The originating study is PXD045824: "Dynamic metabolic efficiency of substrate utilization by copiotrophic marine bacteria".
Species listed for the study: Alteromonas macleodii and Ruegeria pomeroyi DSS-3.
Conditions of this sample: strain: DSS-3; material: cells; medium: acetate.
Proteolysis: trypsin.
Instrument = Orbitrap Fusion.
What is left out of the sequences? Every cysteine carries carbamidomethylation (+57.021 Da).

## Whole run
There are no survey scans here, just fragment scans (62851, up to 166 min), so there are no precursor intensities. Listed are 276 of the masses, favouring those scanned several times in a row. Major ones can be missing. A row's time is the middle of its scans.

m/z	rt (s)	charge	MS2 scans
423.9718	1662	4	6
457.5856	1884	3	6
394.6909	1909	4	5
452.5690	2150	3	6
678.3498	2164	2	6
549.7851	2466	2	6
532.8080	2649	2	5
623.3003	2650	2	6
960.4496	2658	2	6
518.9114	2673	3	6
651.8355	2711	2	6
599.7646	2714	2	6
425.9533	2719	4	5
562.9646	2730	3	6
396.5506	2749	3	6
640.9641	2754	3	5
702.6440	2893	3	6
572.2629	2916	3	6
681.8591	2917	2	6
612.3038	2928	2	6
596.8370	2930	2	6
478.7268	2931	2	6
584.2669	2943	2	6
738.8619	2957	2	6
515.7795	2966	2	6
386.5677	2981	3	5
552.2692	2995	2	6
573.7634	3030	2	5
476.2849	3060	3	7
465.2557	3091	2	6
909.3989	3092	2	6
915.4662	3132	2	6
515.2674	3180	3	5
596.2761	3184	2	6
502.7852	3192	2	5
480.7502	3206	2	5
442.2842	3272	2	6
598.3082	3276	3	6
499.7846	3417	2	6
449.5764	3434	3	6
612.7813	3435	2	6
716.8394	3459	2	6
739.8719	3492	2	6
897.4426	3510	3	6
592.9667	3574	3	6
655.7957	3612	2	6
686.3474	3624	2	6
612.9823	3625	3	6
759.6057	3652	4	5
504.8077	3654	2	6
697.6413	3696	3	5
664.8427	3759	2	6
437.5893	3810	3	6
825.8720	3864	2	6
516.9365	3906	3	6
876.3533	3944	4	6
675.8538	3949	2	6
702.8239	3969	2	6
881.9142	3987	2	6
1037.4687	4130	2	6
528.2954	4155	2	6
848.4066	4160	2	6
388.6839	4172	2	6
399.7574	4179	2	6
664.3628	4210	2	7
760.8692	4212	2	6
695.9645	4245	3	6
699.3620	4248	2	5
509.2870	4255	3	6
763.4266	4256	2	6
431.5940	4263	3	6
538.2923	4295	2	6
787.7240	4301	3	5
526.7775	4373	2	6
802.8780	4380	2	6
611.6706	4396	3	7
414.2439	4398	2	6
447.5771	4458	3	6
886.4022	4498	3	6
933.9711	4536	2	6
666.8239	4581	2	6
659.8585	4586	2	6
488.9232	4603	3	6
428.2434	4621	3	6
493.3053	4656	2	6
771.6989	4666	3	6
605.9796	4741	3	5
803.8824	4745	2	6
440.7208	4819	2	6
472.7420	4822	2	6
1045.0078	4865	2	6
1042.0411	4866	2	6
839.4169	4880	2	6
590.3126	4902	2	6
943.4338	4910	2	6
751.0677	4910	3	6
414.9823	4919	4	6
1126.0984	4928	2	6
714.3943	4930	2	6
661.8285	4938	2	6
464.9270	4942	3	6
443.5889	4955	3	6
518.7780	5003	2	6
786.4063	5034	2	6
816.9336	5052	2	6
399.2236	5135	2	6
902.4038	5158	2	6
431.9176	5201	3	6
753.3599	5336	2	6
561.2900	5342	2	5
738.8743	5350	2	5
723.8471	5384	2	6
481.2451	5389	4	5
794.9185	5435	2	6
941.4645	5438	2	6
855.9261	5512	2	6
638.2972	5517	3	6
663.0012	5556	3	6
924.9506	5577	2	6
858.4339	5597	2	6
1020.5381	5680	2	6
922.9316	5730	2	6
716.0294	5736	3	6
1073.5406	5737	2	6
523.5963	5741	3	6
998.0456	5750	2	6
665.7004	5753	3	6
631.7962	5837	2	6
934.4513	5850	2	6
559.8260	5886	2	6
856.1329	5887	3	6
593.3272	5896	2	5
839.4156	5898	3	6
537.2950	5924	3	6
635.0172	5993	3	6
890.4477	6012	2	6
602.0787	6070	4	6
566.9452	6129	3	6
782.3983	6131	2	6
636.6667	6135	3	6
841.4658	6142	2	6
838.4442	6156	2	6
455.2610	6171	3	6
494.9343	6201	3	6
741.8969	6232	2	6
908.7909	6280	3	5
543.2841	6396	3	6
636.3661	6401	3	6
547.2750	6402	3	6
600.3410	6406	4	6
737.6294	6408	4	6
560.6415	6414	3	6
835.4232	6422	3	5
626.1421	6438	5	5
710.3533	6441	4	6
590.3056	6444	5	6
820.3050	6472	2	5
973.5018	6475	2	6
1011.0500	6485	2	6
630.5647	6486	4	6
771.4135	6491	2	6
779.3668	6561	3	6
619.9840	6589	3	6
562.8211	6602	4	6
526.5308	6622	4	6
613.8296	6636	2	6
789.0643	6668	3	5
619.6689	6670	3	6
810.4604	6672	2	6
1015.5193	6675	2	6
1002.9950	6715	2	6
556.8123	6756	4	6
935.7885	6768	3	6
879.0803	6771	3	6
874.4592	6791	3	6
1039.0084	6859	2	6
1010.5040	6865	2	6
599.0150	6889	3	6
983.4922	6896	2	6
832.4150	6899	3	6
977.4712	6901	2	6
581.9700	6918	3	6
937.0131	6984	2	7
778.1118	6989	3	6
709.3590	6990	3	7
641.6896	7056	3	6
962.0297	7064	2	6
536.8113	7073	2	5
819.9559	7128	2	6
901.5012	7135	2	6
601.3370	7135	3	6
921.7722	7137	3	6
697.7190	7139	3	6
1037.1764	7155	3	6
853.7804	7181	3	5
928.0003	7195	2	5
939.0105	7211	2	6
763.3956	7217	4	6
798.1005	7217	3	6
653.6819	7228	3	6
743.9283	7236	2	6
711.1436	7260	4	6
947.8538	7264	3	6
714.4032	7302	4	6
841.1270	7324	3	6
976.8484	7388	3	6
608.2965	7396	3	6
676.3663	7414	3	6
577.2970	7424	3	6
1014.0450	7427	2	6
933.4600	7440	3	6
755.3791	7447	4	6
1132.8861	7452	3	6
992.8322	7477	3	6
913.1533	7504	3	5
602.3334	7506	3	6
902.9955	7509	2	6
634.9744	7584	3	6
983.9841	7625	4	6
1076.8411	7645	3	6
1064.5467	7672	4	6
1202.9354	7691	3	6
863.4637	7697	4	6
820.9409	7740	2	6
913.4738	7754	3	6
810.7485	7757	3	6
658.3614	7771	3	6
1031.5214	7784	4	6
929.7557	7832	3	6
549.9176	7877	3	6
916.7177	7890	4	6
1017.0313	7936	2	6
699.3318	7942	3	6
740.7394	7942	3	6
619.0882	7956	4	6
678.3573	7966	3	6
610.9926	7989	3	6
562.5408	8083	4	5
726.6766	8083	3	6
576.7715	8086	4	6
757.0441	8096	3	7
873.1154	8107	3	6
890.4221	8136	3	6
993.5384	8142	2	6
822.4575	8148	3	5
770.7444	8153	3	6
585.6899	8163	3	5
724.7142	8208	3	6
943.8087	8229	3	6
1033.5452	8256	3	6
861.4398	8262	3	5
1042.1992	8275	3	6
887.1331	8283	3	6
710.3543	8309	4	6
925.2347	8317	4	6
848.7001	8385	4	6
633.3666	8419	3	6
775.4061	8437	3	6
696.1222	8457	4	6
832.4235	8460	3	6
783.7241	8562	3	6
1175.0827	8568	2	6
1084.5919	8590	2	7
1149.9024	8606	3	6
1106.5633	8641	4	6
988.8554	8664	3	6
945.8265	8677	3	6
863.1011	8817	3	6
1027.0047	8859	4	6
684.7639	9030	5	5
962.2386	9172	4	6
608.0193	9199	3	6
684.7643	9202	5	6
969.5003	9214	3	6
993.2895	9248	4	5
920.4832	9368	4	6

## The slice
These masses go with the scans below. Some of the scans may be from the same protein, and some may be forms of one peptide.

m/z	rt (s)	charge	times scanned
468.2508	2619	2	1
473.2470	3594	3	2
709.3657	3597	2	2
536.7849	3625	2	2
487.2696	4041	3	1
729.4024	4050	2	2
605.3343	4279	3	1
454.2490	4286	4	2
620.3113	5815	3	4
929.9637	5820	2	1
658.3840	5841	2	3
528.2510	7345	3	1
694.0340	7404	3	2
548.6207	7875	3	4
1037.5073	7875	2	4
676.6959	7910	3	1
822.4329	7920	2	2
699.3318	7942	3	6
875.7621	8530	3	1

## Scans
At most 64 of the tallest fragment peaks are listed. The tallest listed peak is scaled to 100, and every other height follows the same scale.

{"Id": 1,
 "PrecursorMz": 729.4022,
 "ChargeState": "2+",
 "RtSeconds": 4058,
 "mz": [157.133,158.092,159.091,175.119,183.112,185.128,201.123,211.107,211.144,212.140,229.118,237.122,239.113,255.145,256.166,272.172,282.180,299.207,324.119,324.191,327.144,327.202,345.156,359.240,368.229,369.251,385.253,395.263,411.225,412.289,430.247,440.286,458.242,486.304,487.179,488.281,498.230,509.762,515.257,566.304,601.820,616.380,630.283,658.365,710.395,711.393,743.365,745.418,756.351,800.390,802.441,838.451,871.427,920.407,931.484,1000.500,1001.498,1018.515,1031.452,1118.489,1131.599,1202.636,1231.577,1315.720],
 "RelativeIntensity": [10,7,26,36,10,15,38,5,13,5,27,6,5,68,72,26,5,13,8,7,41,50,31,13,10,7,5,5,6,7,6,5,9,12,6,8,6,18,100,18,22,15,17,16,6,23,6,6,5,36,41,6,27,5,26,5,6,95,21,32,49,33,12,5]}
Fragment assignments: 175.119: y1 | 359.240: y3 | 488.281: y4 | 616.380: y5 | 745.418: y6 | 802.441: y7 | 931.484: y8 | 1018.515: y9 | 509.762: y9++ | 1131.599: y10 | 566.304: y10++ | 1202.636: y11 | 601.820: y11++ | 1315.720: y12 | 658.365: y12++ | 256.166: b3 | 327.202: b4 | 440.286: b5 | 158.092: y1-NH3 | 1000.500: y9-H2O | 1001.498: y9-NH3 | 299.207: a4 | 412.289: a5 | 157.133: int. AL-CO | 183.112: int. LS-H2O | 185.128: int. AL | 201.123: int. LS | 369.251: int. ALAL
Peptide candidates:
1. AALALSEGEKEALR, 99%
Probably mixed in: EVLSCAGIDPNER, 2+, precursor 730.34. Ions: 229.118: b2 | 515.257: y4 | 630.283: y5 | 743.365: y6 | 800.390: y7 | 871.427: y8 | 1031.452: y9 | 1118.489: y10 | 1231.577: y11

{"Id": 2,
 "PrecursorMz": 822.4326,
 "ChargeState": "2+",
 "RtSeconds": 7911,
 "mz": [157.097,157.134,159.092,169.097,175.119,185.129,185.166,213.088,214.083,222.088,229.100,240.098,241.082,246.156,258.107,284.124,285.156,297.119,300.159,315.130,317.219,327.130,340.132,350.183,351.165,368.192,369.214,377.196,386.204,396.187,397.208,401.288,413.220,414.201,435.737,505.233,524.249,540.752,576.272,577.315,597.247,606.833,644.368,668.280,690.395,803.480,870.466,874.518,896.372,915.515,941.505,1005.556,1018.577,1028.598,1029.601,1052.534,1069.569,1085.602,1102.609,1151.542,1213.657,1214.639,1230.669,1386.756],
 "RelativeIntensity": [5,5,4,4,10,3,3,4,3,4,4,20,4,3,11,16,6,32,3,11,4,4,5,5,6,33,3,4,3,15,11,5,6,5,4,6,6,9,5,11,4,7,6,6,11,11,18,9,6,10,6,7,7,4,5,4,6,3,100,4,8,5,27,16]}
Fragment assignments: 175.119: y1 | 246.156: y2 | 377.196: y3 | 577.315: y5 | 690.395: y6 | 803.480: y7 | 874.518: y8 | 1005.556: y9 | 1102.609: y10 | 1230.669: y11 | 1386.756: y13 | 258.107: b2 | 315.130: b3 | 414.201: b4 | 606.833: y11-H2O++ | 240.098: b2-H2O | 241.082: b2-NH3 | 297.119: b3-H2O | 396.187: b4-H2O | 524.249: b5-H2O | 386.204: a4 | 157.097: int. GV | 157.134: int. AL-CO | 185.129: int. AL | 229.100: int. PM | 285.156: int. QGV | 413.220: int. PMAL
Peptide candidates:
1. EQGVQPMALLSLMAR, 99%
Probably mixed in: ADCHLAPMIAAFVQAPEGADLLR, 3+, precursor 822.75. Ions: 401.288: y3 | 597.247: b5 | 644.368: y6 | 668.280: b6 | 870.466: y8 | 896.372: b8 | 941.505: y9 | 1069.569: y10

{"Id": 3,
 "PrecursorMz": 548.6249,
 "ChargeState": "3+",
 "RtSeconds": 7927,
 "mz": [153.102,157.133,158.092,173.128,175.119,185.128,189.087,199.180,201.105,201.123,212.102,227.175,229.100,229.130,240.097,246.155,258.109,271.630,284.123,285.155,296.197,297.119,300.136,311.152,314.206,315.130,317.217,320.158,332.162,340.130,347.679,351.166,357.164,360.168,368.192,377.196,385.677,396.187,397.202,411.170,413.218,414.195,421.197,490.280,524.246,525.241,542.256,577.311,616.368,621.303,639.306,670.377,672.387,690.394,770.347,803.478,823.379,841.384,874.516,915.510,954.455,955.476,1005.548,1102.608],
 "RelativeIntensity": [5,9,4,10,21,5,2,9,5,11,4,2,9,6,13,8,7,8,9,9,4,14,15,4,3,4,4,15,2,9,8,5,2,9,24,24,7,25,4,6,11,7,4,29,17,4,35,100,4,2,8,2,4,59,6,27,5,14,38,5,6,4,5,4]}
The same neutral mass as scan 2, at another charge and at about the same time. Recurring here: that scan's y2, y3, y5, y6, y7, y8, y9 and y10.
Fragment assignments: 175.119: y1 | 246.155: y2 | 377.196: y3 | 490.280: y4 | 577.311: y5 | 690.394: y6 | 803.478: y7 | 874.516: y8 | 1005.548: y9 | 1102.608: y10 | 258.109: b2 | 315.130: b3 | 414.195: b4 | 542.256: b5 | 639.306: b6 | 770.347: b7 | 841.384: b8 | 158.092: y1-NH3 | 229.130: y2-NH3 | 360.168: y3-NH3 | 672.387: y6-H2O | 240.097: b2-H2O | 297.119: b3-H2O | 396.187: b4-H2O | 524.246: b5-H2O | 621.303: b6-H2O | 823.379: b8-H2O | 157.133: int. AL-CO | 173.128: int. LS-CO | 185.128: int. AL | 199.180: int. LL-CO | 201.105: int. PM-CO | 201.123: int. LS | 227.175: int. LL | 229.100: int. PM | 285.155: int. QGV | 296.197: int. LLS-H2O | 300.136: int. PMA | 314.206: int. LLS | 332.162: int. SLM | 413.218: int. PMAL
Peptide candidates:
1. EQGVQPMALLSLMAR, 99%

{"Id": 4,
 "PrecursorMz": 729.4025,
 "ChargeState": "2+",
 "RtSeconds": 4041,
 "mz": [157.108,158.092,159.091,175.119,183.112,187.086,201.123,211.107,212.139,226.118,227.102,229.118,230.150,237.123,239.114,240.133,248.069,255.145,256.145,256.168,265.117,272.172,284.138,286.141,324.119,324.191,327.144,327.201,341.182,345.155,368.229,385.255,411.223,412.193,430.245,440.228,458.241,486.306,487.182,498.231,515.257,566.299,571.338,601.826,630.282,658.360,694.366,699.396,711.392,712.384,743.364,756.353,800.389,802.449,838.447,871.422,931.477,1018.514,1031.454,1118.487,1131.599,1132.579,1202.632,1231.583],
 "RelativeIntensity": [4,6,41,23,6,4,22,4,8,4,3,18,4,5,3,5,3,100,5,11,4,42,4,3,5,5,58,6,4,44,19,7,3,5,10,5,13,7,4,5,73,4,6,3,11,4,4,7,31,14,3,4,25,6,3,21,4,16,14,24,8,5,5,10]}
The same precursor as scan 1 and at about the same time. Recurring here: that scan's y7, y8, y9, y10, y10++, y11, y11++ and y12++.
Fragment assignments: 175.119: y1 | 802.449: y7 | 931.477: y8 | 1018.514: y9 | 1131.599: y10 | 566.299: y10++ | 1202.632: y11 | 601.826: y11++ | 658.360: y12++ | 256.168: b3 | 327.201: b4 | 157.108: y1-H2O | 158.092: y1-NH3
Peptide candidates:
1. AALALSEGEKEALR, 90%
Probably mixed in: EVLSCAGIDPNER, 2+, precursor 730.34. Ions: 229.118: b2 | 515.257: y4 | 630.282: y5 | 743.364: y6 | 800.389: y7 | 871.422: y8 | 1031.454: y9 | 1118.487: y10

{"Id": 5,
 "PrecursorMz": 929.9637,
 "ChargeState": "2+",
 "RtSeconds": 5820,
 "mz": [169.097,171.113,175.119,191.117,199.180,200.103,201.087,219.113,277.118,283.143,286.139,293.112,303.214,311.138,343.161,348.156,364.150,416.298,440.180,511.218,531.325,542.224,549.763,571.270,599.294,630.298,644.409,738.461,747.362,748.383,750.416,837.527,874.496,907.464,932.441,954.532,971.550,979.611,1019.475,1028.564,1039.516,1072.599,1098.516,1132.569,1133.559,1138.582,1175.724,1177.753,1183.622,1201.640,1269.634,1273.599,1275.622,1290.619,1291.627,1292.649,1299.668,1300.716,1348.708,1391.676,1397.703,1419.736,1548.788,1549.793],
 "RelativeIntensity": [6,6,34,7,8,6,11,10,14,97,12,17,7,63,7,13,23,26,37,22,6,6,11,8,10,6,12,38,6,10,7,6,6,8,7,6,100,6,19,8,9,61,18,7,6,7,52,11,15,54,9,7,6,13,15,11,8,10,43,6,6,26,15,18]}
Fragment assignments: 175.119: y1 | 303.214: y2 | 416.298: y3 | 531.325: y4 | 644.409: y5 | 874.496: y7 | 971.550: y8 | 1072.599: y9 | 1201.640: y10 | 1348.708: y11 | 1419.736: y12 | 1548.788: y13 | 311.138: b2 | 440.180: b3 | 511.218: b4 | 954.532: y8-NH3 | 1183.622: y10-H2O | 283.143: a2 | 191.117: int. AF-CO | 201.087: int. EA | 219.113: int. AF | 277.118: int. FE | 293.112: int. YE | 348.156: int. EAF | 364.150: int. YEA | 1549.793: y13 iso1
Peptide candidates:
1. FYEAFETPTELDLKR, 99%
Probably mixed in: AASRPVNDSAEVAQVGTISANGESEIGR, 3+, precursor 929.13. Ions: 747.362: y7 | 932.441: y9 | 1019.475: y10 | 1098.516: b11 | 1290.619: y13

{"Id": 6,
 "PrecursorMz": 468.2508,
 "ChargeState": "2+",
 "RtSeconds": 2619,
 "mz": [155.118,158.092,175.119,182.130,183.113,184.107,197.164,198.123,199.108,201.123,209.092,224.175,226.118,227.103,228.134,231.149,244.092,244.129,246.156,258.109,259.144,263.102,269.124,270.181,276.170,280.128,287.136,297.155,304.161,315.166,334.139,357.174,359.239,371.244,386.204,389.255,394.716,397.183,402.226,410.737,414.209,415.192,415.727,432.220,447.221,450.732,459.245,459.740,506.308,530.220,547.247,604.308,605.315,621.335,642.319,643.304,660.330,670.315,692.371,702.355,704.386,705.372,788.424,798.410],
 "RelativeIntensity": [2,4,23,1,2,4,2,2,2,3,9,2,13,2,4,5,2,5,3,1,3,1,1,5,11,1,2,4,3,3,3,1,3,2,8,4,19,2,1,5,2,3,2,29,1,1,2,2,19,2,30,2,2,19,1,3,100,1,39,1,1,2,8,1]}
Fragment assignments: 175.119: y1 | 304.161: y2 | 432.220: y3 | 547.247: y4 | 660.330: y5 | 788.424: y6 | 394.716: y6++ | 276.170: b2 | 389.255: b3 | 158.092: y1-NH3 | 287.136: y2-NH3 | 414.209: y3-H2O | 415.192: y3-NH3 | 530.220: y4-NH3 | 642.319: y5-H2O | 643.304: y5-NH3 | 386.204: y6-NH3++ | 259.144: b2-NH3 | 371.244: b3-H2O | 244.129: b4-NH3++ | 459.245: prec-H2O++ | 459.740: prec-NH3++ | 244.092: int. DQ | 258.109: int. QE | 357.174: int. LDQ
Peptide candidates:
1. FKLDQER, 99%

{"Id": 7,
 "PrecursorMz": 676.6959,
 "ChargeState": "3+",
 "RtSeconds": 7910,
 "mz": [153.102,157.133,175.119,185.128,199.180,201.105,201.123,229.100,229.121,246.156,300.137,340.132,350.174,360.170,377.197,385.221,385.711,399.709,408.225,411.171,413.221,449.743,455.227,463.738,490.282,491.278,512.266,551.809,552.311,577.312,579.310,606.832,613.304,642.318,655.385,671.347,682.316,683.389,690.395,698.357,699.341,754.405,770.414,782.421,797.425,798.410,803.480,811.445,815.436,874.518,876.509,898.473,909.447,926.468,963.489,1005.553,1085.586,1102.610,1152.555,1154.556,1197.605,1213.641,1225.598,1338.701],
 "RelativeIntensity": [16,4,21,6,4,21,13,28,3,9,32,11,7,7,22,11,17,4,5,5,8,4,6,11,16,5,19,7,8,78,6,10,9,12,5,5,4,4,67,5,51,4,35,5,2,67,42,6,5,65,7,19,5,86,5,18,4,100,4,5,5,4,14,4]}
Relative to scan 3, this peptide measures about 384.21 Da heavier. Shared peaks include that scan's y3, y4, y5, y6, y7, y8, y9 and y10. Moved by the same mass: that scan's b2 to 642.318 (b5 here), b3 to 699.341 (b6 here), b4 to 798.410 (b7 here), b5 to 926.468 (b8 here), b7 to 1154.556 (b10 here).
Fragment assignments: 175.119: y1 | 246.156: y2 | 377.197: y3 | 490.282: y4 | 577.312: y5 | 690.395: y6 | 803.480: y7 | 874.518: y8 | 1005.553: y9 | 1102.610: y10 | 551.809: y10++ | 229.121: b2 | 385.221: b3 | 642.318: b5 | 699.341: b6 | 350.174: b6++ | 798.410: b7 | 399.709: b7++ | 926.468: b8 | 463.738: b8++ | 512.266: b9++ | 1154.556: b10 | 1225.598: b11 | 613.304: b11++ | 360.170: y3-NH3 | 1085.586: y10-NH3 | 1213.641: y11-NH3 | 606.832: y11-H2O++ | 682.316: b6-NH3 | 909.447: b8-NH3 | 455.227: b8-NH3++ | 201.123: a2 | 671.347: a6 | 770.414: a7 | 898.473: a8 | 1197.605: a11 | 157.133: int. AL-CO | 185.128: int. AL | 201.105: int. PM-CO | 229.100: int. PM | 300.137: int. PMA | 413.221: int. PMAL | 552.311: y10++ iso1
Peptide candidates:
1. DLREQGVQPMALLSLMAR, 99%

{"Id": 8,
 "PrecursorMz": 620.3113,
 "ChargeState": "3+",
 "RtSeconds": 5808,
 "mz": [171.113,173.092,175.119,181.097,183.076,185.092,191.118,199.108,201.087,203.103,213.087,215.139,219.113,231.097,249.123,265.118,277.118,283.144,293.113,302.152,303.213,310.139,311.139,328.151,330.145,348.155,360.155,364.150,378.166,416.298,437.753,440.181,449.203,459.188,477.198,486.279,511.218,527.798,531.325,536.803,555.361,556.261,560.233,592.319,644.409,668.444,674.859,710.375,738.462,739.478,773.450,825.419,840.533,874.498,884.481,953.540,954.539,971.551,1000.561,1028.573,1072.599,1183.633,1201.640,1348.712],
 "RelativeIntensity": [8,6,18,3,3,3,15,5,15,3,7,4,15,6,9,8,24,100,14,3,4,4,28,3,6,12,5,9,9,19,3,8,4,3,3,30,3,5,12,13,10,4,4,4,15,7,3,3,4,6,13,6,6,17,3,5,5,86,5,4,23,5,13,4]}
Same neutral mass as scan 5, at another charge and at about the same time. Shared peaks include scan 5's y3, y4, y5, y7, y8, y9, y10 and y11.
Fragment assignments: 175.119: y1 | 303.213: y2 | 416.298: y3 | 531.325: y4 | 644.409: y5 | 773.450: y6 | 874.498: y7 | 437.753: y7++ | 971.551: y8 | 486.279: y8++ | 1072.599: y9 | 536.803: y9++ | 1201.640: y10 | 1348.712: y11 | 674.859: y11++ | 710.375: y12++ | 311.139: b2 | 440.181: b3 | 511.218: b4 | 953.540: y8-H2O | 527.798: y9-H2O++ | 1183.633: y10-H2O | 592.319: y10-H2O++ | 283.144: a2 | 171.113: int. TP-CO | 173.092: int. EA-CO | 181.097: int. TP-H2O | 183.076: int. EA-H2O | 191.118: int. AF-CO | 199.108: int. TP | 201.087: int. EA | 203.103: int. ET-CO | 213.087: int. ET-H2O | 219.113: int. AF | 231.097: int. ET | 249.123: int. FE-CO | 265.118: int. YE-CO | 277.118: int. FE | 293.113: int. YE | 310.139: int. ETP-H2O | 328.151: int. ETP | 330.145: int. EAF-H2O | 348.155: int. EAF | 360.155: int. FET-H2O | 364.150: int. YEA | 378.166: int. FET | 449.203: int. AFET | 477.198: int. EAFE | 556.261: int. PTELD | 954.539: y8-H2O iso1
Peptide candidates:
1. FYEAFETPTELDLKR, 99%

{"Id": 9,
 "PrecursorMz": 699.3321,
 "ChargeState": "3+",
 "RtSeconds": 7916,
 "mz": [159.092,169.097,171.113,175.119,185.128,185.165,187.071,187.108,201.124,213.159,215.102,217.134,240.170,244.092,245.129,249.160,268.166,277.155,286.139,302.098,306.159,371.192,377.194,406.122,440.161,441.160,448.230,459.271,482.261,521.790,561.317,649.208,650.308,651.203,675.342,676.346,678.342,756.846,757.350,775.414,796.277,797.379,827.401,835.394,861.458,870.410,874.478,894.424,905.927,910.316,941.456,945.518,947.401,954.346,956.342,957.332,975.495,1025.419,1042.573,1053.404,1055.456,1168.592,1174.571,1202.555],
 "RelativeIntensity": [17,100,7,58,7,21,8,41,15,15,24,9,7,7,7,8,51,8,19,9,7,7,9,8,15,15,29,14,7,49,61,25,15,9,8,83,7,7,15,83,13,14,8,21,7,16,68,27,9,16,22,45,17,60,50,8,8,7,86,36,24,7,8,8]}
Fragment assignments: 175.119: y1 | 377.194: y3 | 650.308: y5 | 797.379: y6 | 894.424: y7 | 756.846: y13++ | 870.410: y16++ | 905.927: y17++ | 941.456: y18++ | 215.102: b2 | 286.139: b3 | 947.401: b10 | 1202.555: b13 | 187.108: a2 | 1174.571: a13 | 371.192: int. DLAA | 159.092: immonium W
Peptide candidates:
1. DVAAAGVPEDLAAPFWSMAR with a sodium ion in place of a proton (+21.982 Da) (unlocalised), 90%

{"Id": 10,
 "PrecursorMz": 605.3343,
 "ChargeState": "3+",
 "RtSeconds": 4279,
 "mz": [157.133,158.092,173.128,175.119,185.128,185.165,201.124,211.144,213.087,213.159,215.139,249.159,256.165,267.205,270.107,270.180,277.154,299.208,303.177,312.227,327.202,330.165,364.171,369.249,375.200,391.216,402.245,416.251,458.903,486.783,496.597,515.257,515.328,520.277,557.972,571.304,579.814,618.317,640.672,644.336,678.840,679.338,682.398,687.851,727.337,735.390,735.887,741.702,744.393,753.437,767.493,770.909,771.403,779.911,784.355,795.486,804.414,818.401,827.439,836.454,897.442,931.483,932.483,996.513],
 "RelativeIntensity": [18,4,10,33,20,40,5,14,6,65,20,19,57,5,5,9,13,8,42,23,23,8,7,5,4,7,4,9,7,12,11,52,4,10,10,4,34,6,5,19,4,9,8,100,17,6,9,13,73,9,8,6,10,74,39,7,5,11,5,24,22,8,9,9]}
Compared with scan 4, this peptide measures about 356.19 Da heavier. Shared peaks include that scan's b3, b4 and y1. Moved by the same mass, divided by the ion's charge: scan 4's y10++ to 744.393 (y13++ here), y11++ to 779.911 (y14++ here), y12++ to 836.454 (y15++ here).
Fragment assignments: 175.119: y1 | 375.200: y3 | 486.783: y8++ | 579.814: y10++ | 644.336: y11++ | 687.851: y12++ | 744.393: y13++ | 779.911: y14++ | 520.277: y14+++ | 836.454: y15++ | 557.972: y15+++ | 256.165: b3 | 327.202: b4 | 158.092: y1-NH3 | 827.439: y7-NH3 | 571.304: y10-NH3++ | 678.840: y12-H2O++ | 679.338: y12-NH3++ | 735.390: y13-H2O++ | 735.887: y13-NH3++ | 770.909: y14-H2O++ | 771.403: y14-NH3++ | 299.208: a4 | 157.133: int. AL-CO | 173.128: int. LS-CO | 185.128: int. AL | 201.124: int. LS | 330.165: int. LSE | 369.249: int. ALAL
Peptide candidates:
1. AALALSEGEKEALRAER, 90%

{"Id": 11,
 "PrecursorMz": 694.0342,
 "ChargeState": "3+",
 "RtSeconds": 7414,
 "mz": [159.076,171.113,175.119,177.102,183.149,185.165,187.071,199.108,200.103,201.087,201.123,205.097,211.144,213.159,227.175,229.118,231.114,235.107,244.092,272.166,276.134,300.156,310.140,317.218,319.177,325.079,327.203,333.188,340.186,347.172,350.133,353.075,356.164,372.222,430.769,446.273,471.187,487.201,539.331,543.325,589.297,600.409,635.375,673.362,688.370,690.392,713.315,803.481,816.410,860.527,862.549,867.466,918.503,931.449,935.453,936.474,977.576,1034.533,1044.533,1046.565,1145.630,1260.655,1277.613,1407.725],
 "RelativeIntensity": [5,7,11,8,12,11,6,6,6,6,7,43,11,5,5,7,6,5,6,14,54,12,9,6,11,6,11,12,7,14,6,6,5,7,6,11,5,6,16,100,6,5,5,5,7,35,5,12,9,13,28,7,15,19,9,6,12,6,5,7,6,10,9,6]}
Fragment assignments: 175.119: y1 | 333.188: y3 | 446.273: y4 | 543.325: y5 | 272.166: y5++ | 690.392: y6 | 803.481: y7 | 918.503: y8 | 1046.565: y9 | 1145.630: y10 | 1260.655: y11 | 1407.725: y12 | 867.466: y15++ | 205.097: b2 | 276.134: b3 | 347.172: b4 | 673.362: b7 | 935.453: b9 | 1034.533: b10 | 1277.613: b12 | 177.102: a2 | 319.177: a4 | 159.076: int. TG | 171.113: int. PT-CO | 183.149: int. PL-CO | 199.108: int. PT | 200.103: int. GAA | 201.123: int. DL-CO | 211.144: int. PL | 229.118: int. DL | 244.092: int. QD | 327.203: int. PTK | 589.297: int. PTKFD | 688.370: int. PTKFDV
Peptide candidates:
1. FGAAPTKFDVQDLFPLTGR, 99%
Probably mixed in: ADIDYALAEASTPYGIIGIK, 3+, precursor 694.37. Ions: 187.071: b2 | 300.156: b3 | 317.218: y3 | 600.409: y6 | 860.527: y8

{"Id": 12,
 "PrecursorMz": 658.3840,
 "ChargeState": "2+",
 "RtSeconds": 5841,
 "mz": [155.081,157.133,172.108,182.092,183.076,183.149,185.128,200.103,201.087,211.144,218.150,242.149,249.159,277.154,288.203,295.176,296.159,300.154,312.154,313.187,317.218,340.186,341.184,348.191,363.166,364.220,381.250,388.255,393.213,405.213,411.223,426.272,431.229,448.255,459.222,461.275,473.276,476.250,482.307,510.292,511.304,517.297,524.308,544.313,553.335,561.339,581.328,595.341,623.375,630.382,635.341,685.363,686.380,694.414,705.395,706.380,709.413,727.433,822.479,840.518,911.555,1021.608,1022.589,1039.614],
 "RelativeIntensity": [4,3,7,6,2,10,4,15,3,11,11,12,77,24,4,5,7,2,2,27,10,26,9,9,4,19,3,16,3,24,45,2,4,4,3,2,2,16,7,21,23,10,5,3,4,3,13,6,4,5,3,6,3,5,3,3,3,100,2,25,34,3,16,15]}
Fragment assignments: 218.150: y2 | 317.218: y3 | 388.255: y4 | 517.297: y5 | 630.382: y6 | 727.433: y7 | 364.220: y7++ | 840.518: y8 | 911.555: y9 | 1039.614: y10 | 277.154: b2 | 405.213: b3 | 476.250: b4 | 686.380: b6 | 1021.608: y10-H2O | 1022.589: y10-NH3 | 511.304: y10-H2O++ | 459.222: b4-NH3 | 249.159: a2 | 448.255: a4 | 157.133: int. AL-CO | 172.108: int. QA-CO | 183.076: int. EA-H2O | 183.149: int. LP-CO | 185.128: int. AL | 200.103: int. QA | 201.087: int. EA | 211.144: int. LP | 242.149: int. LQ | 300.154: int. EAV | 313.187: int. LQA | 340.186: int. PLE | 411.223: int. PLEA | 426.272: int. LQAL | 510.292: int. PLEAV | 581.328: int. PLEAVA
Peptide candidates:
1. YLQALPLEAVAK, 99%

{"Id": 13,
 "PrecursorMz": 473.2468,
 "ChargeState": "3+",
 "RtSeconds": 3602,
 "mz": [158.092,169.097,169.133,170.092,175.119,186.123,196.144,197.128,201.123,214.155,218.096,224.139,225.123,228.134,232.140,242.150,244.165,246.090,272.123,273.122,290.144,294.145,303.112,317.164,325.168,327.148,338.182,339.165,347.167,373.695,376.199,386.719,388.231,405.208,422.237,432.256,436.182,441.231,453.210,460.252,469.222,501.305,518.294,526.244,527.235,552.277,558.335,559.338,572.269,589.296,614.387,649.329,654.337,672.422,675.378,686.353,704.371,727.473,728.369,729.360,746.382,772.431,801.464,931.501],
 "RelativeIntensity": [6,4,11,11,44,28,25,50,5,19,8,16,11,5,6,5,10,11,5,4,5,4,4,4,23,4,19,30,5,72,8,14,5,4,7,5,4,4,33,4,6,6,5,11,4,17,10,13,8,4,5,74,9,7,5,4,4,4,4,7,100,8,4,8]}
Fragment assignments: 175.119: y1 | 290.144: y2 | 453.210: y3 | 552.277: y4 | 649.329: y5 | 325.168: y5++ | 746.382: y6 | 373.695: y6++ | 931.501: y8 | 242.150: b2 | 158.092: y1-NH3 | 273.122: y2-NH3 | 436.182: y3-NH3 | 728.369: y6-H2O | 729.360: y6-NH3 | 224.139: b2-H2O | 225.123: b2-NH3 | 338.182: b3-H2O | 339.165: b3-NH3 | 469.222: b4-H2O | 526.244: b5-H2O | 654.337: b6-H2O | 376.199: b7-H2O++ | 214.155: a2 | 169.133: int. PV-CO | 186.123: int. GK | 197.128: int. PV | 218.096: int. NM-CO | 228.134: int. LN | 246.090: int. NM | 303.112: int. NMG | 317.164: int. MGK | 572.269: int. PPVYD
Peptide candidates:
1. QLNMGKPPVYDR, 99%

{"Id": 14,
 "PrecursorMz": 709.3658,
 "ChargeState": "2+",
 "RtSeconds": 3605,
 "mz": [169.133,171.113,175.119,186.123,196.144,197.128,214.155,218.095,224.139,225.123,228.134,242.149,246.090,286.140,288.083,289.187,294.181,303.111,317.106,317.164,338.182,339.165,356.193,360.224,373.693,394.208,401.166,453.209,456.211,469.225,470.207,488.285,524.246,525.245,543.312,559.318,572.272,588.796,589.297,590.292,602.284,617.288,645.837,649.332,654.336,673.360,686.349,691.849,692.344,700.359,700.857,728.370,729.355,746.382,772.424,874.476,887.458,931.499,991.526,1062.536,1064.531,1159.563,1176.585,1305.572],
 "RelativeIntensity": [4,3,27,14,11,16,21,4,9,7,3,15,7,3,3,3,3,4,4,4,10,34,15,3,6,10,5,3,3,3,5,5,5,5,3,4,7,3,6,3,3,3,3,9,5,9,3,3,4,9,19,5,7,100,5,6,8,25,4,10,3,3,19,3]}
Same neutral mass as scan 13, at another charge and at about the same time. The peaks in common include that scan's b2, y1, y3, y5, y6, y6++ and y8.
Fragment assignments: 175.119: y1 | 453.209: y3 | 649.332: y5 | 746.382: y6 | 373.693: y6++ | 874.476: y7 | 931.499: y8 | 1062.536: y9 | 1176.585: y10 | 588.796: y10++ | 242.149: b2 | 356.193: b3 | 728.370: y6-H2O | 729.355: y6-NH3 | 1159.563: y10-NH3 | 224.139: b2-H2O | 225.123: b2-NH3 | 338.182: b3-H2O | 339.165: b3-NH3 | 469.225: b4-H2O | 470.207: b4-NH3 | 654.336: b6-H2O | 214.155: a2 | 700.359: prec-H2O++ | 700.857: prec-NH3++ | 169.133: int. PV-CO | 186.123: int. GK | 197.128: int. PV | 218.095: int. NM-CO | 228.134: int. LN | 246.090: int. NM | 294.181: int. PPV | 303.111: int. NMG | 317.164: int. MGK | 572.272: int. PPVYD
Peptide candidates:
1. QLNMGKPPVYDR, 99%
Probably mixed in: LGDDMDVNAGAAAAK, 2+, precursor 709.83. Ions: 171.113: b2 | 286.140: b3 | 289.187: y3 | 360.224: y4 | 401.166: b4 | 488.285: y6 | 559.318: y7 | 673.360: y8 | 887.458: y10 | 1305.572: y14

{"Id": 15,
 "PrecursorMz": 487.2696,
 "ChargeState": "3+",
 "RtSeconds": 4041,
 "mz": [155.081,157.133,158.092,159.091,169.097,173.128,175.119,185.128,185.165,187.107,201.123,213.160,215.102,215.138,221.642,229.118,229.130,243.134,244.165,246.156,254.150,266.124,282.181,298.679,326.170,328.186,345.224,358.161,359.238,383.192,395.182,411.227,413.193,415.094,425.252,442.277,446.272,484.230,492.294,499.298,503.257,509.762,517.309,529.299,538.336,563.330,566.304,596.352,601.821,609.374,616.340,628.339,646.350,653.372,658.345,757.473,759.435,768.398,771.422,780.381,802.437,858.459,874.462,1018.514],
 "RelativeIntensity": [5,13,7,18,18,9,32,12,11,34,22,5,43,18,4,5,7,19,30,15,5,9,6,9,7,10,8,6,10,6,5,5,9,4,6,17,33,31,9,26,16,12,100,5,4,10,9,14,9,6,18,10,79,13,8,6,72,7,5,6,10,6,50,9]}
Fragment assignments: 175.119: y1 | 246.156: y2 | 345.224: y3 | 492.294: y4 | 563.330: y5 | 780.381: y7 | 425.252: b5 | 538.336: b6 | 609.374: b7 | 158.092: y1-NH3 | 229.130: y2-NH3 | 1018.514: y10-NH3 | 509.762: y10-NH3++ | 169.097: b4-NH3++
Peptide candidates:
1. KAGPALAAGCAFVAR, 90%

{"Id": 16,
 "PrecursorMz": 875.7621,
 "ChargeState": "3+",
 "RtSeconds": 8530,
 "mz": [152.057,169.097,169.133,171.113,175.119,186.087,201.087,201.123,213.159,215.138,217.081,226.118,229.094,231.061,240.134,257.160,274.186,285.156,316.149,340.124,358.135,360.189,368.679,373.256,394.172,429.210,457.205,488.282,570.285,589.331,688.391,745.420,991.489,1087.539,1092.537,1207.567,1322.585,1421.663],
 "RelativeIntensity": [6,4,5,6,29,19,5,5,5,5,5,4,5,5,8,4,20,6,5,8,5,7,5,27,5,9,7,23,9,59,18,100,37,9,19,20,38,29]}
Fragment assignments: 175.119: y1 | 274.186: y2 | 373.256: y3 | 488.282: y4 | 589.331: y5 | 688.391: y6 | 745.420: y7 | 991.489: y9 | 1092.537: y10 | 1207.567: y11 | 1322.585: y12 | 1421.663: y13 | 358.135: b4 | 457.205: b5 | 570.285: b6 | 257.160: y2-NH3 | 340.124: b4-H2O | 1087.539: b11-H2O | 429.210: a5 | 186.087: int. GQ | 201.123: int. VT | 213.159: int. VL | 215.138: int. TL | 217.081: int. DT | 231.061: int. DD | 285.156: int. GQV | 316.149: int. VTD
Peptide candidates:
1. GDGQVLYTLASVVDDTDMGVTDVVR, 99%

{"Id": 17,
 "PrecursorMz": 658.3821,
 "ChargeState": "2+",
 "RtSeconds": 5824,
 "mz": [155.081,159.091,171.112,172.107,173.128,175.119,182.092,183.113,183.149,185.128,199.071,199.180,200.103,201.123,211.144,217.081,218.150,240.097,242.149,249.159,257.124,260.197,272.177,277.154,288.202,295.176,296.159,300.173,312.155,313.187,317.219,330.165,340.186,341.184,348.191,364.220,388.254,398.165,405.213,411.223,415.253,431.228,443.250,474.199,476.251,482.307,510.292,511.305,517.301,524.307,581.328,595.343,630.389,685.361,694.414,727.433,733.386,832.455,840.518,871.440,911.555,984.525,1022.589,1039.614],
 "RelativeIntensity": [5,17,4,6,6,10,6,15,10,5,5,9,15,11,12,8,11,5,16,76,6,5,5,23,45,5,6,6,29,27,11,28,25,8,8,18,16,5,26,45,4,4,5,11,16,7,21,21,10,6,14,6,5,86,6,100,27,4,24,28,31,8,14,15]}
Same precursor as scan 12 and at about the same time. The peaks in common include that scan's y3, y4, y5, y7, y7++, y8, y9 and y10.
Fragment assignments: 218.150: y2 | 317.219: y3 | 388.254: y4 | 517.301: y5 | 727.433: y7 | 364.220: y7++ | 840.518: y8 | 911.555: y9 | 1039.614: y10 | 277.154: b2 | 405.213: b3 | 476.251: b4 | 201.123: y2-NH3 | 1022.589: y10-NH3 | 511.305: y10-H2O++ | 249.159: a2 | 242.149: int. AVA | 313.187: int. LQA | 340.186: int. PLE | 411.223: int. PLEA | 510.292: int. PLEAV | 581.328: int. PLEAVA
Peptide candidates:
1. YLQALPLEAVAK, 99%
Probably mixed in: LSELWPNADLR, 2+, precursor 657.35. Ions: 175.119: y1 | 288.202: y2 | 330.165: b3 | 443.250: b4 | 685.361: y6 | 871.440: y7 | 984.525: y8

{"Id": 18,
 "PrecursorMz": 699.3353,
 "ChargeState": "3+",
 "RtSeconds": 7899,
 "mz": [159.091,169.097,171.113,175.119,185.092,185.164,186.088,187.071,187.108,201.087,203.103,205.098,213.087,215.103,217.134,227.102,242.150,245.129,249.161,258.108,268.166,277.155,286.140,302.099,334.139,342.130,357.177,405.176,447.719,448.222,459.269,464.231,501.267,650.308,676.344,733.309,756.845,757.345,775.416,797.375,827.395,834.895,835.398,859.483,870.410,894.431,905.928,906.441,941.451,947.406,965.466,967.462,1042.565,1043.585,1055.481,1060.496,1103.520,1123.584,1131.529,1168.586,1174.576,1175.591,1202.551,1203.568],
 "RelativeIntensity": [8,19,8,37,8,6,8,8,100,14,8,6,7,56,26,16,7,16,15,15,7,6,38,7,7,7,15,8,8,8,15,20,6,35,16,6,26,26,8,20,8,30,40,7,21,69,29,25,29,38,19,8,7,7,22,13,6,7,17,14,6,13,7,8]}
The same precursor as scan 9 and at about the same time. Shared peaks include that scan's y1, y5, y6, y7, y13++, y16++, y17++ and y18++.
Fragment assignments: 175.119: y1 | 464.231: y4 | 650.308: y5 | 797.375: y6 | 894.431: y7 | 447.719: y7++ | 965.466: y8 | 756.845: y13++ | 834.895: y15++ | 870.410: y16++ | 905.928: y17++ | 941.451: y18++ | 215.103: b2 | 286.140: b3 | 357.177: b4 | 947.406: b10 | 1060.496: b11 | 1131.529: b12 | 187.108: a2 | 169.097: int. AP | 171.113: int. VA | 217.134: int. PF-CO | 242.150: int. VAA | 245.129: int. PF | 405.176: int. GVPE[Cation:Na] | 159.091: immonium W | 448.222: y7++ iso1 | 757.345: y13++ iso1 | 835.398: y15++ iso1
Peptide candidates:
1. DVAAAGVPEDLAAPFWSMAR, carrying a sodium ion in place of a proton (+21.982 Da) at an undetermined site, 90%

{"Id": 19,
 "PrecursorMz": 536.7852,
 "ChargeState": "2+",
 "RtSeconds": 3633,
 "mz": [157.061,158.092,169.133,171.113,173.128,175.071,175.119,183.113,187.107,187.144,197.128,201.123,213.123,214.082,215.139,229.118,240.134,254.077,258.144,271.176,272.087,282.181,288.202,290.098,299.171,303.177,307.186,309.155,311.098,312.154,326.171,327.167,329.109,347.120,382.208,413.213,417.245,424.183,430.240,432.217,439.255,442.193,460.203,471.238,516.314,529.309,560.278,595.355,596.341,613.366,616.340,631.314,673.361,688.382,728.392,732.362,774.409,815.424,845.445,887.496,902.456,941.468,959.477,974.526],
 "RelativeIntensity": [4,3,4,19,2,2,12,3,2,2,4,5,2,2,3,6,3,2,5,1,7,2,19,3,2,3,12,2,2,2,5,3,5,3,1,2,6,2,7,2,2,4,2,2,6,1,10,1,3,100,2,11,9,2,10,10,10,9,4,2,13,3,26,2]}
Fragment assignments: 175.119: y1 | 288.202: y2 | 417.245: y3 | 516.314: y4 | 613.366: y5 | 307.186: y5++ | 728.392: y6 | 815.424: y7 | 902.456: y8 | 959.477: y9 | 171.113: b2 | 258.144: b3 | 460.203: b5 | 158.092: y1-NH3 | 271.176: y2-NH3 | 595.355: y5-H2O | 596.341: y5-NH3 | 941.468: y9-H2O | 471.238: y9-H2O++ | 240.134: b3-H2O | 327.167: b4-H2O | 442.193: b5-H2O | 157.061: int. SS-H2O | 169.133: int. PV-CO | 175.071: int. SS | 197.128: int. PV | 201.123: int. VE-CO | 229.118: int. VE | 272.087: int. SSD-H2O | 290.098: int. SSD | 312.154: int. DPV | 326.171: int. PVE | 347.120: int. GSSD | 439.255: int. PVEL
Peptide candidates:
1. LGSSDPVELR, 99%

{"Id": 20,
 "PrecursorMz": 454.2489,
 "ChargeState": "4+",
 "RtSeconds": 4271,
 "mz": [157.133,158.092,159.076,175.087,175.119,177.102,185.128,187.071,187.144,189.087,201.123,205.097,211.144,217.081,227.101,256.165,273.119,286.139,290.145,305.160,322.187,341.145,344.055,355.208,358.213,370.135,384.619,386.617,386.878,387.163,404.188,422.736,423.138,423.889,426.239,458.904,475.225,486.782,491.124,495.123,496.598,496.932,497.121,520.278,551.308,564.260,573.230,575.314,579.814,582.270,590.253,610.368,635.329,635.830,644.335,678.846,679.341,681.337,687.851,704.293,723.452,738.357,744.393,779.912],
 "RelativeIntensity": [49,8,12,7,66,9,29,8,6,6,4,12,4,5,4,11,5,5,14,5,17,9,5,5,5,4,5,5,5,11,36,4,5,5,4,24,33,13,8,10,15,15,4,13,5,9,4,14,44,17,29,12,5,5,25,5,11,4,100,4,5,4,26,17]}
The same neutral mass as scan 10, at another charge and at about the same time. The peaks in common include scan 10's y1, y8++, y10++, y11++, y12++, y13++, y14++ and y14+++.
Fragment assignments: 175.119: y1 | 358.213: y6++ | 422.736: y7++ | 486.782: y8++ | 551.308: y9++ | 579.814: y10++ | 386.878: y10+++ | 644.335: y11++ | 687.851: y12++ | 458.904: y12+++ | 744.393: y13++ | 496.598: y13+++ | 779.912: y14++ | 520.278: y14+++ | 256.165: b3 | 158.092: y1-NH3 | 635.329: y11-H2O++ | 678.846: y12-H2O++ | 679.341: y12-NH3++ | 157.133: int. AL-CO | 159.076: int. EG-CO | 185.128: int. AL | 187.071: int. EG | 189.087: int. SE-CO | 201.123: int. LS | 217.081: int. SE | 496.932: y13+++ iso1 | 635.830: y11-H2O++ iso1
Peptide candidates:
1. AALALSEGEKEALRAER, 99%

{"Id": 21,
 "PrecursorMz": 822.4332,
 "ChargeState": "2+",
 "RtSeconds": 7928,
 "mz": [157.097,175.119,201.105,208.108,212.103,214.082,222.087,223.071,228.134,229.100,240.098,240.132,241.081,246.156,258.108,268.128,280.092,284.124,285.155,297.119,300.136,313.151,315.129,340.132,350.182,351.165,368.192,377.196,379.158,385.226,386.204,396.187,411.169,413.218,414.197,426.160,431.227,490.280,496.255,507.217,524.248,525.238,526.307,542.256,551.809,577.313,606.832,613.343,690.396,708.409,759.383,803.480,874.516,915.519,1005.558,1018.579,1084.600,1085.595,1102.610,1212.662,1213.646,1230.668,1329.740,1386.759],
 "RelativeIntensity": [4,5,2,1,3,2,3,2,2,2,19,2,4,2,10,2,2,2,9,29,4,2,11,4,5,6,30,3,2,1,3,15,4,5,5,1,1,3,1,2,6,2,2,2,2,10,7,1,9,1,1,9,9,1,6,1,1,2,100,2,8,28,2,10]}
Same neutral mass as scan 3, at another charge and at about the same time. Shared peaks include scan 3's y3, y4, y5, y6, y7, y8, y9 and y10.
Fragment assignments: 175.119: y1 | 246.156: y2 | 377.196: y3 | 490.280: y4 | 577.313: y5 | 690.396: y6 | 803.480: y7 | 874.516: y8 | 1005.558: y9 | 1102.610: y10 | 551.809: y10++ | 1230.668: y11 | 1329.740: y12 | 1386.759: y13 | 258.108: b2 | 315.129: b3 | 414.197: b4 | 542.256: b5 | 1084.600: y10-H2O | 1212.662: y11-H2O | 1213.646: y11-NH3 | 606.832: y11-H2O++ | 240.098: b2-H2O | 241.081: b2-NH3 | 297.119: b3-H2O | 396.187: b4-H2O | 524.248: b5-H2O | 386.204: a4 | 157.097: int. GV | 201.105: int. PM-CO | 228.134: int. VQ | 229.100: int. PM | 285.155: int. QGV | 300.136: int. PMA | 413.218: int. PMAL | 526.307: int. PMALL
Peptide candidates:
1. EQGVQPMALLSLMAR, 99%

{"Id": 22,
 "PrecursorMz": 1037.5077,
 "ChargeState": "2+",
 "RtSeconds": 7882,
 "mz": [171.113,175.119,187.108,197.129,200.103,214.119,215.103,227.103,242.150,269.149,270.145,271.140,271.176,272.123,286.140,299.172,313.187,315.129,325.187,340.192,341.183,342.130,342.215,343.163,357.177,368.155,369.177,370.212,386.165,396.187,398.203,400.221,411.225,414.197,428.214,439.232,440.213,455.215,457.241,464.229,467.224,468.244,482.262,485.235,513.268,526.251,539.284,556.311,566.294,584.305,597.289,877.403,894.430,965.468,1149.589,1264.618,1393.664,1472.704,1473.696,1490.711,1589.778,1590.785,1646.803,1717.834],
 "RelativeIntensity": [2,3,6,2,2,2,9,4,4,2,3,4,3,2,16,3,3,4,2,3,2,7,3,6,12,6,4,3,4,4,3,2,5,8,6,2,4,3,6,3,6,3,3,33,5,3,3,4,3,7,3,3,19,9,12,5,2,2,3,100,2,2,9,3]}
Against scan 9, this peptide measures about 21.97 Da lighter. Recurring here: that scan's b2, b3, y1 and y7.
Fragment assignments: 175.119: y1 | 464.229: y4 | 894.430: y7 | 965.468: y8 | 1149.589: y10 | 1264.618: y11 | 1393.664: y12 | 1490.711: y13 | 1589.778: y14 | 1646.803: y15 | 1717.834: y16 | 215.103: b2 | 286.140: b3 | 357.177: b4 | 428.214: b5 | 485.235: b6 | 584.305: b7 | 877.403: y7-NH3 | 1472.704: y13-H2O | 1473.696: y13-NH3 | 467.224: b6-H2O | 566.294: b7-H2O | 187.108: a2 | 400.221: a5 | 457.241: a6 | 556.311: a7 | 171.113: int. VA | 197.129: int. VP | 200.103: int. AAG | 214.119: int. AAA | 227.103: int. PE | 242.150: int. VAA | 271.140: int. AAAG | 299.172: int. AAGV | 313.187: int. VAAA | 325.187: int. AGVP | 342.130: int. PED | 455.215: int. PEDL | 526.251: int. PEDLA | 597.289: int. PEDLAA | 1590.785: y14 iso1
Peptide candidates:
1. DVAAAGVPEDLAAPFWSMAR, 99%

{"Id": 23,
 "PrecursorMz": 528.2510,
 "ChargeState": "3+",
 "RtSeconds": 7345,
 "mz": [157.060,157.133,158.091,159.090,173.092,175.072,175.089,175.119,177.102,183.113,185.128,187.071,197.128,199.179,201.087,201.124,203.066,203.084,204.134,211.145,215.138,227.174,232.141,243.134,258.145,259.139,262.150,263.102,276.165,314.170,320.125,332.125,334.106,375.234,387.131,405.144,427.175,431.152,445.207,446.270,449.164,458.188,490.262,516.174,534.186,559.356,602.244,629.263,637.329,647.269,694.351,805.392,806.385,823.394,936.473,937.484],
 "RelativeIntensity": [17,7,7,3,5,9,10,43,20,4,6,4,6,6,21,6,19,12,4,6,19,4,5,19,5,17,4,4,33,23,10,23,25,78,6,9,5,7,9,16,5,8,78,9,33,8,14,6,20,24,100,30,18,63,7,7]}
Fragment assignments: 175.119: y1 | 276.165: y2 | 375.234: y3 | 490.262: y4 | 637.329: y5 | 694.351: y6 | 823.394: y7 | 936.473: y8 | 203.066: b2 | 334.106: b3 | 405.144: b4 | 534.186: b5 | 647.269: b6 | 158.091: y1-NH3 | 259.139: y2-NH3 | 387.131: b4-H2O | 516.174: b5-H2O | 629.263: b6-H2O | 175.072: a2 | 173.092: int. AE-CO | 175.089: int. MA-CO | 183.113: int. VT-H2O | 187.071: int. EG | 199.179: int. LI-CO | 201.087: int. AE | 201.124: int. VT | 203.084: int. MA | 215.138: int. EL-CO | 227.174: int. LI | 243.134: int. EL | 263.102: int. FD | 314.170: int. AEL | 320.125: int. GFD | 332.125: int. MAE | 445.207: int. MAEL | 449.164: int. EGFD | 937.484: y8 iso1
Peptide candidates:
1. SDMAELIEGFDVTR, 99%

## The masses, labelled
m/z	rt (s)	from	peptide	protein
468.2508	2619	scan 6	FKLDQER	gltX1
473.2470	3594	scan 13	QLNMGKPPVYDR	gltX1
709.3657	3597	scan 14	QLNMGKPPVYDR	gltX1
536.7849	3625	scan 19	LGSSDPVELR	gltX1
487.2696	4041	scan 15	KAGPALAAGCAFVAR	-
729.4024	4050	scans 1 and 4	AALALSEGEKEALR	gltX1
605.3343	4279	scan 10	AALALSEGEKEALRAER	gltX1
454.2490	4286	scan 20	AALALSEGEKEALRAER	gltX1
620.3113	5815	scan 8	FYEAFETPTELDLKR	gltX1
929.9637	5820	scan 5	FYEAFETPTELDLKR	gltX1
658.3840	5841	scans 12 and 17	YLQALPLEAVAK	gltX1
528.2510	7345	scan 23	SDMAELIEGFDVTR	gltX1
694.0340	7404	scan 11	FGAAPTKFDVQDLFPLTGR	gltX1
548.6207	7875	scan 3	EQGVQPMALLSLMAR	gltX1
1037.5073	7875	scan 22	DVAAAGVPEDLAAPFWSMAR	gltX1
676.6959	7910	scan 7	DLREQGVQPMALLSLMAR	gltX1
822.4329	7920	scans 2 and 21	EQGVQPMALLSLMAR	gltX1
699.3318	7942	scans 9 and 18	DVAAAGVPEDLAAPFWSMAR plus a sodium ion in place of a proton (+21.982 Da), site not determined	gltX1
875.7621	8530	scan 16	GDGQVLYTLASVVDDTDMGVTDVVR	gltX1

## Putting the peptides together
- Scans 1, 2, 3, 4, 5, 6, 7, 8, 9, 10, 11, 12, 13, 14, 16, 17, 18, 19, 20, 21, 22 and 23: 13 peptides of Glutamate--tRNA ligase 1 (gltX1, Q5LWB2). These scans cover residues 95-109, 112-140, 147-153, 179-203 and 253-345 of its 443 residues.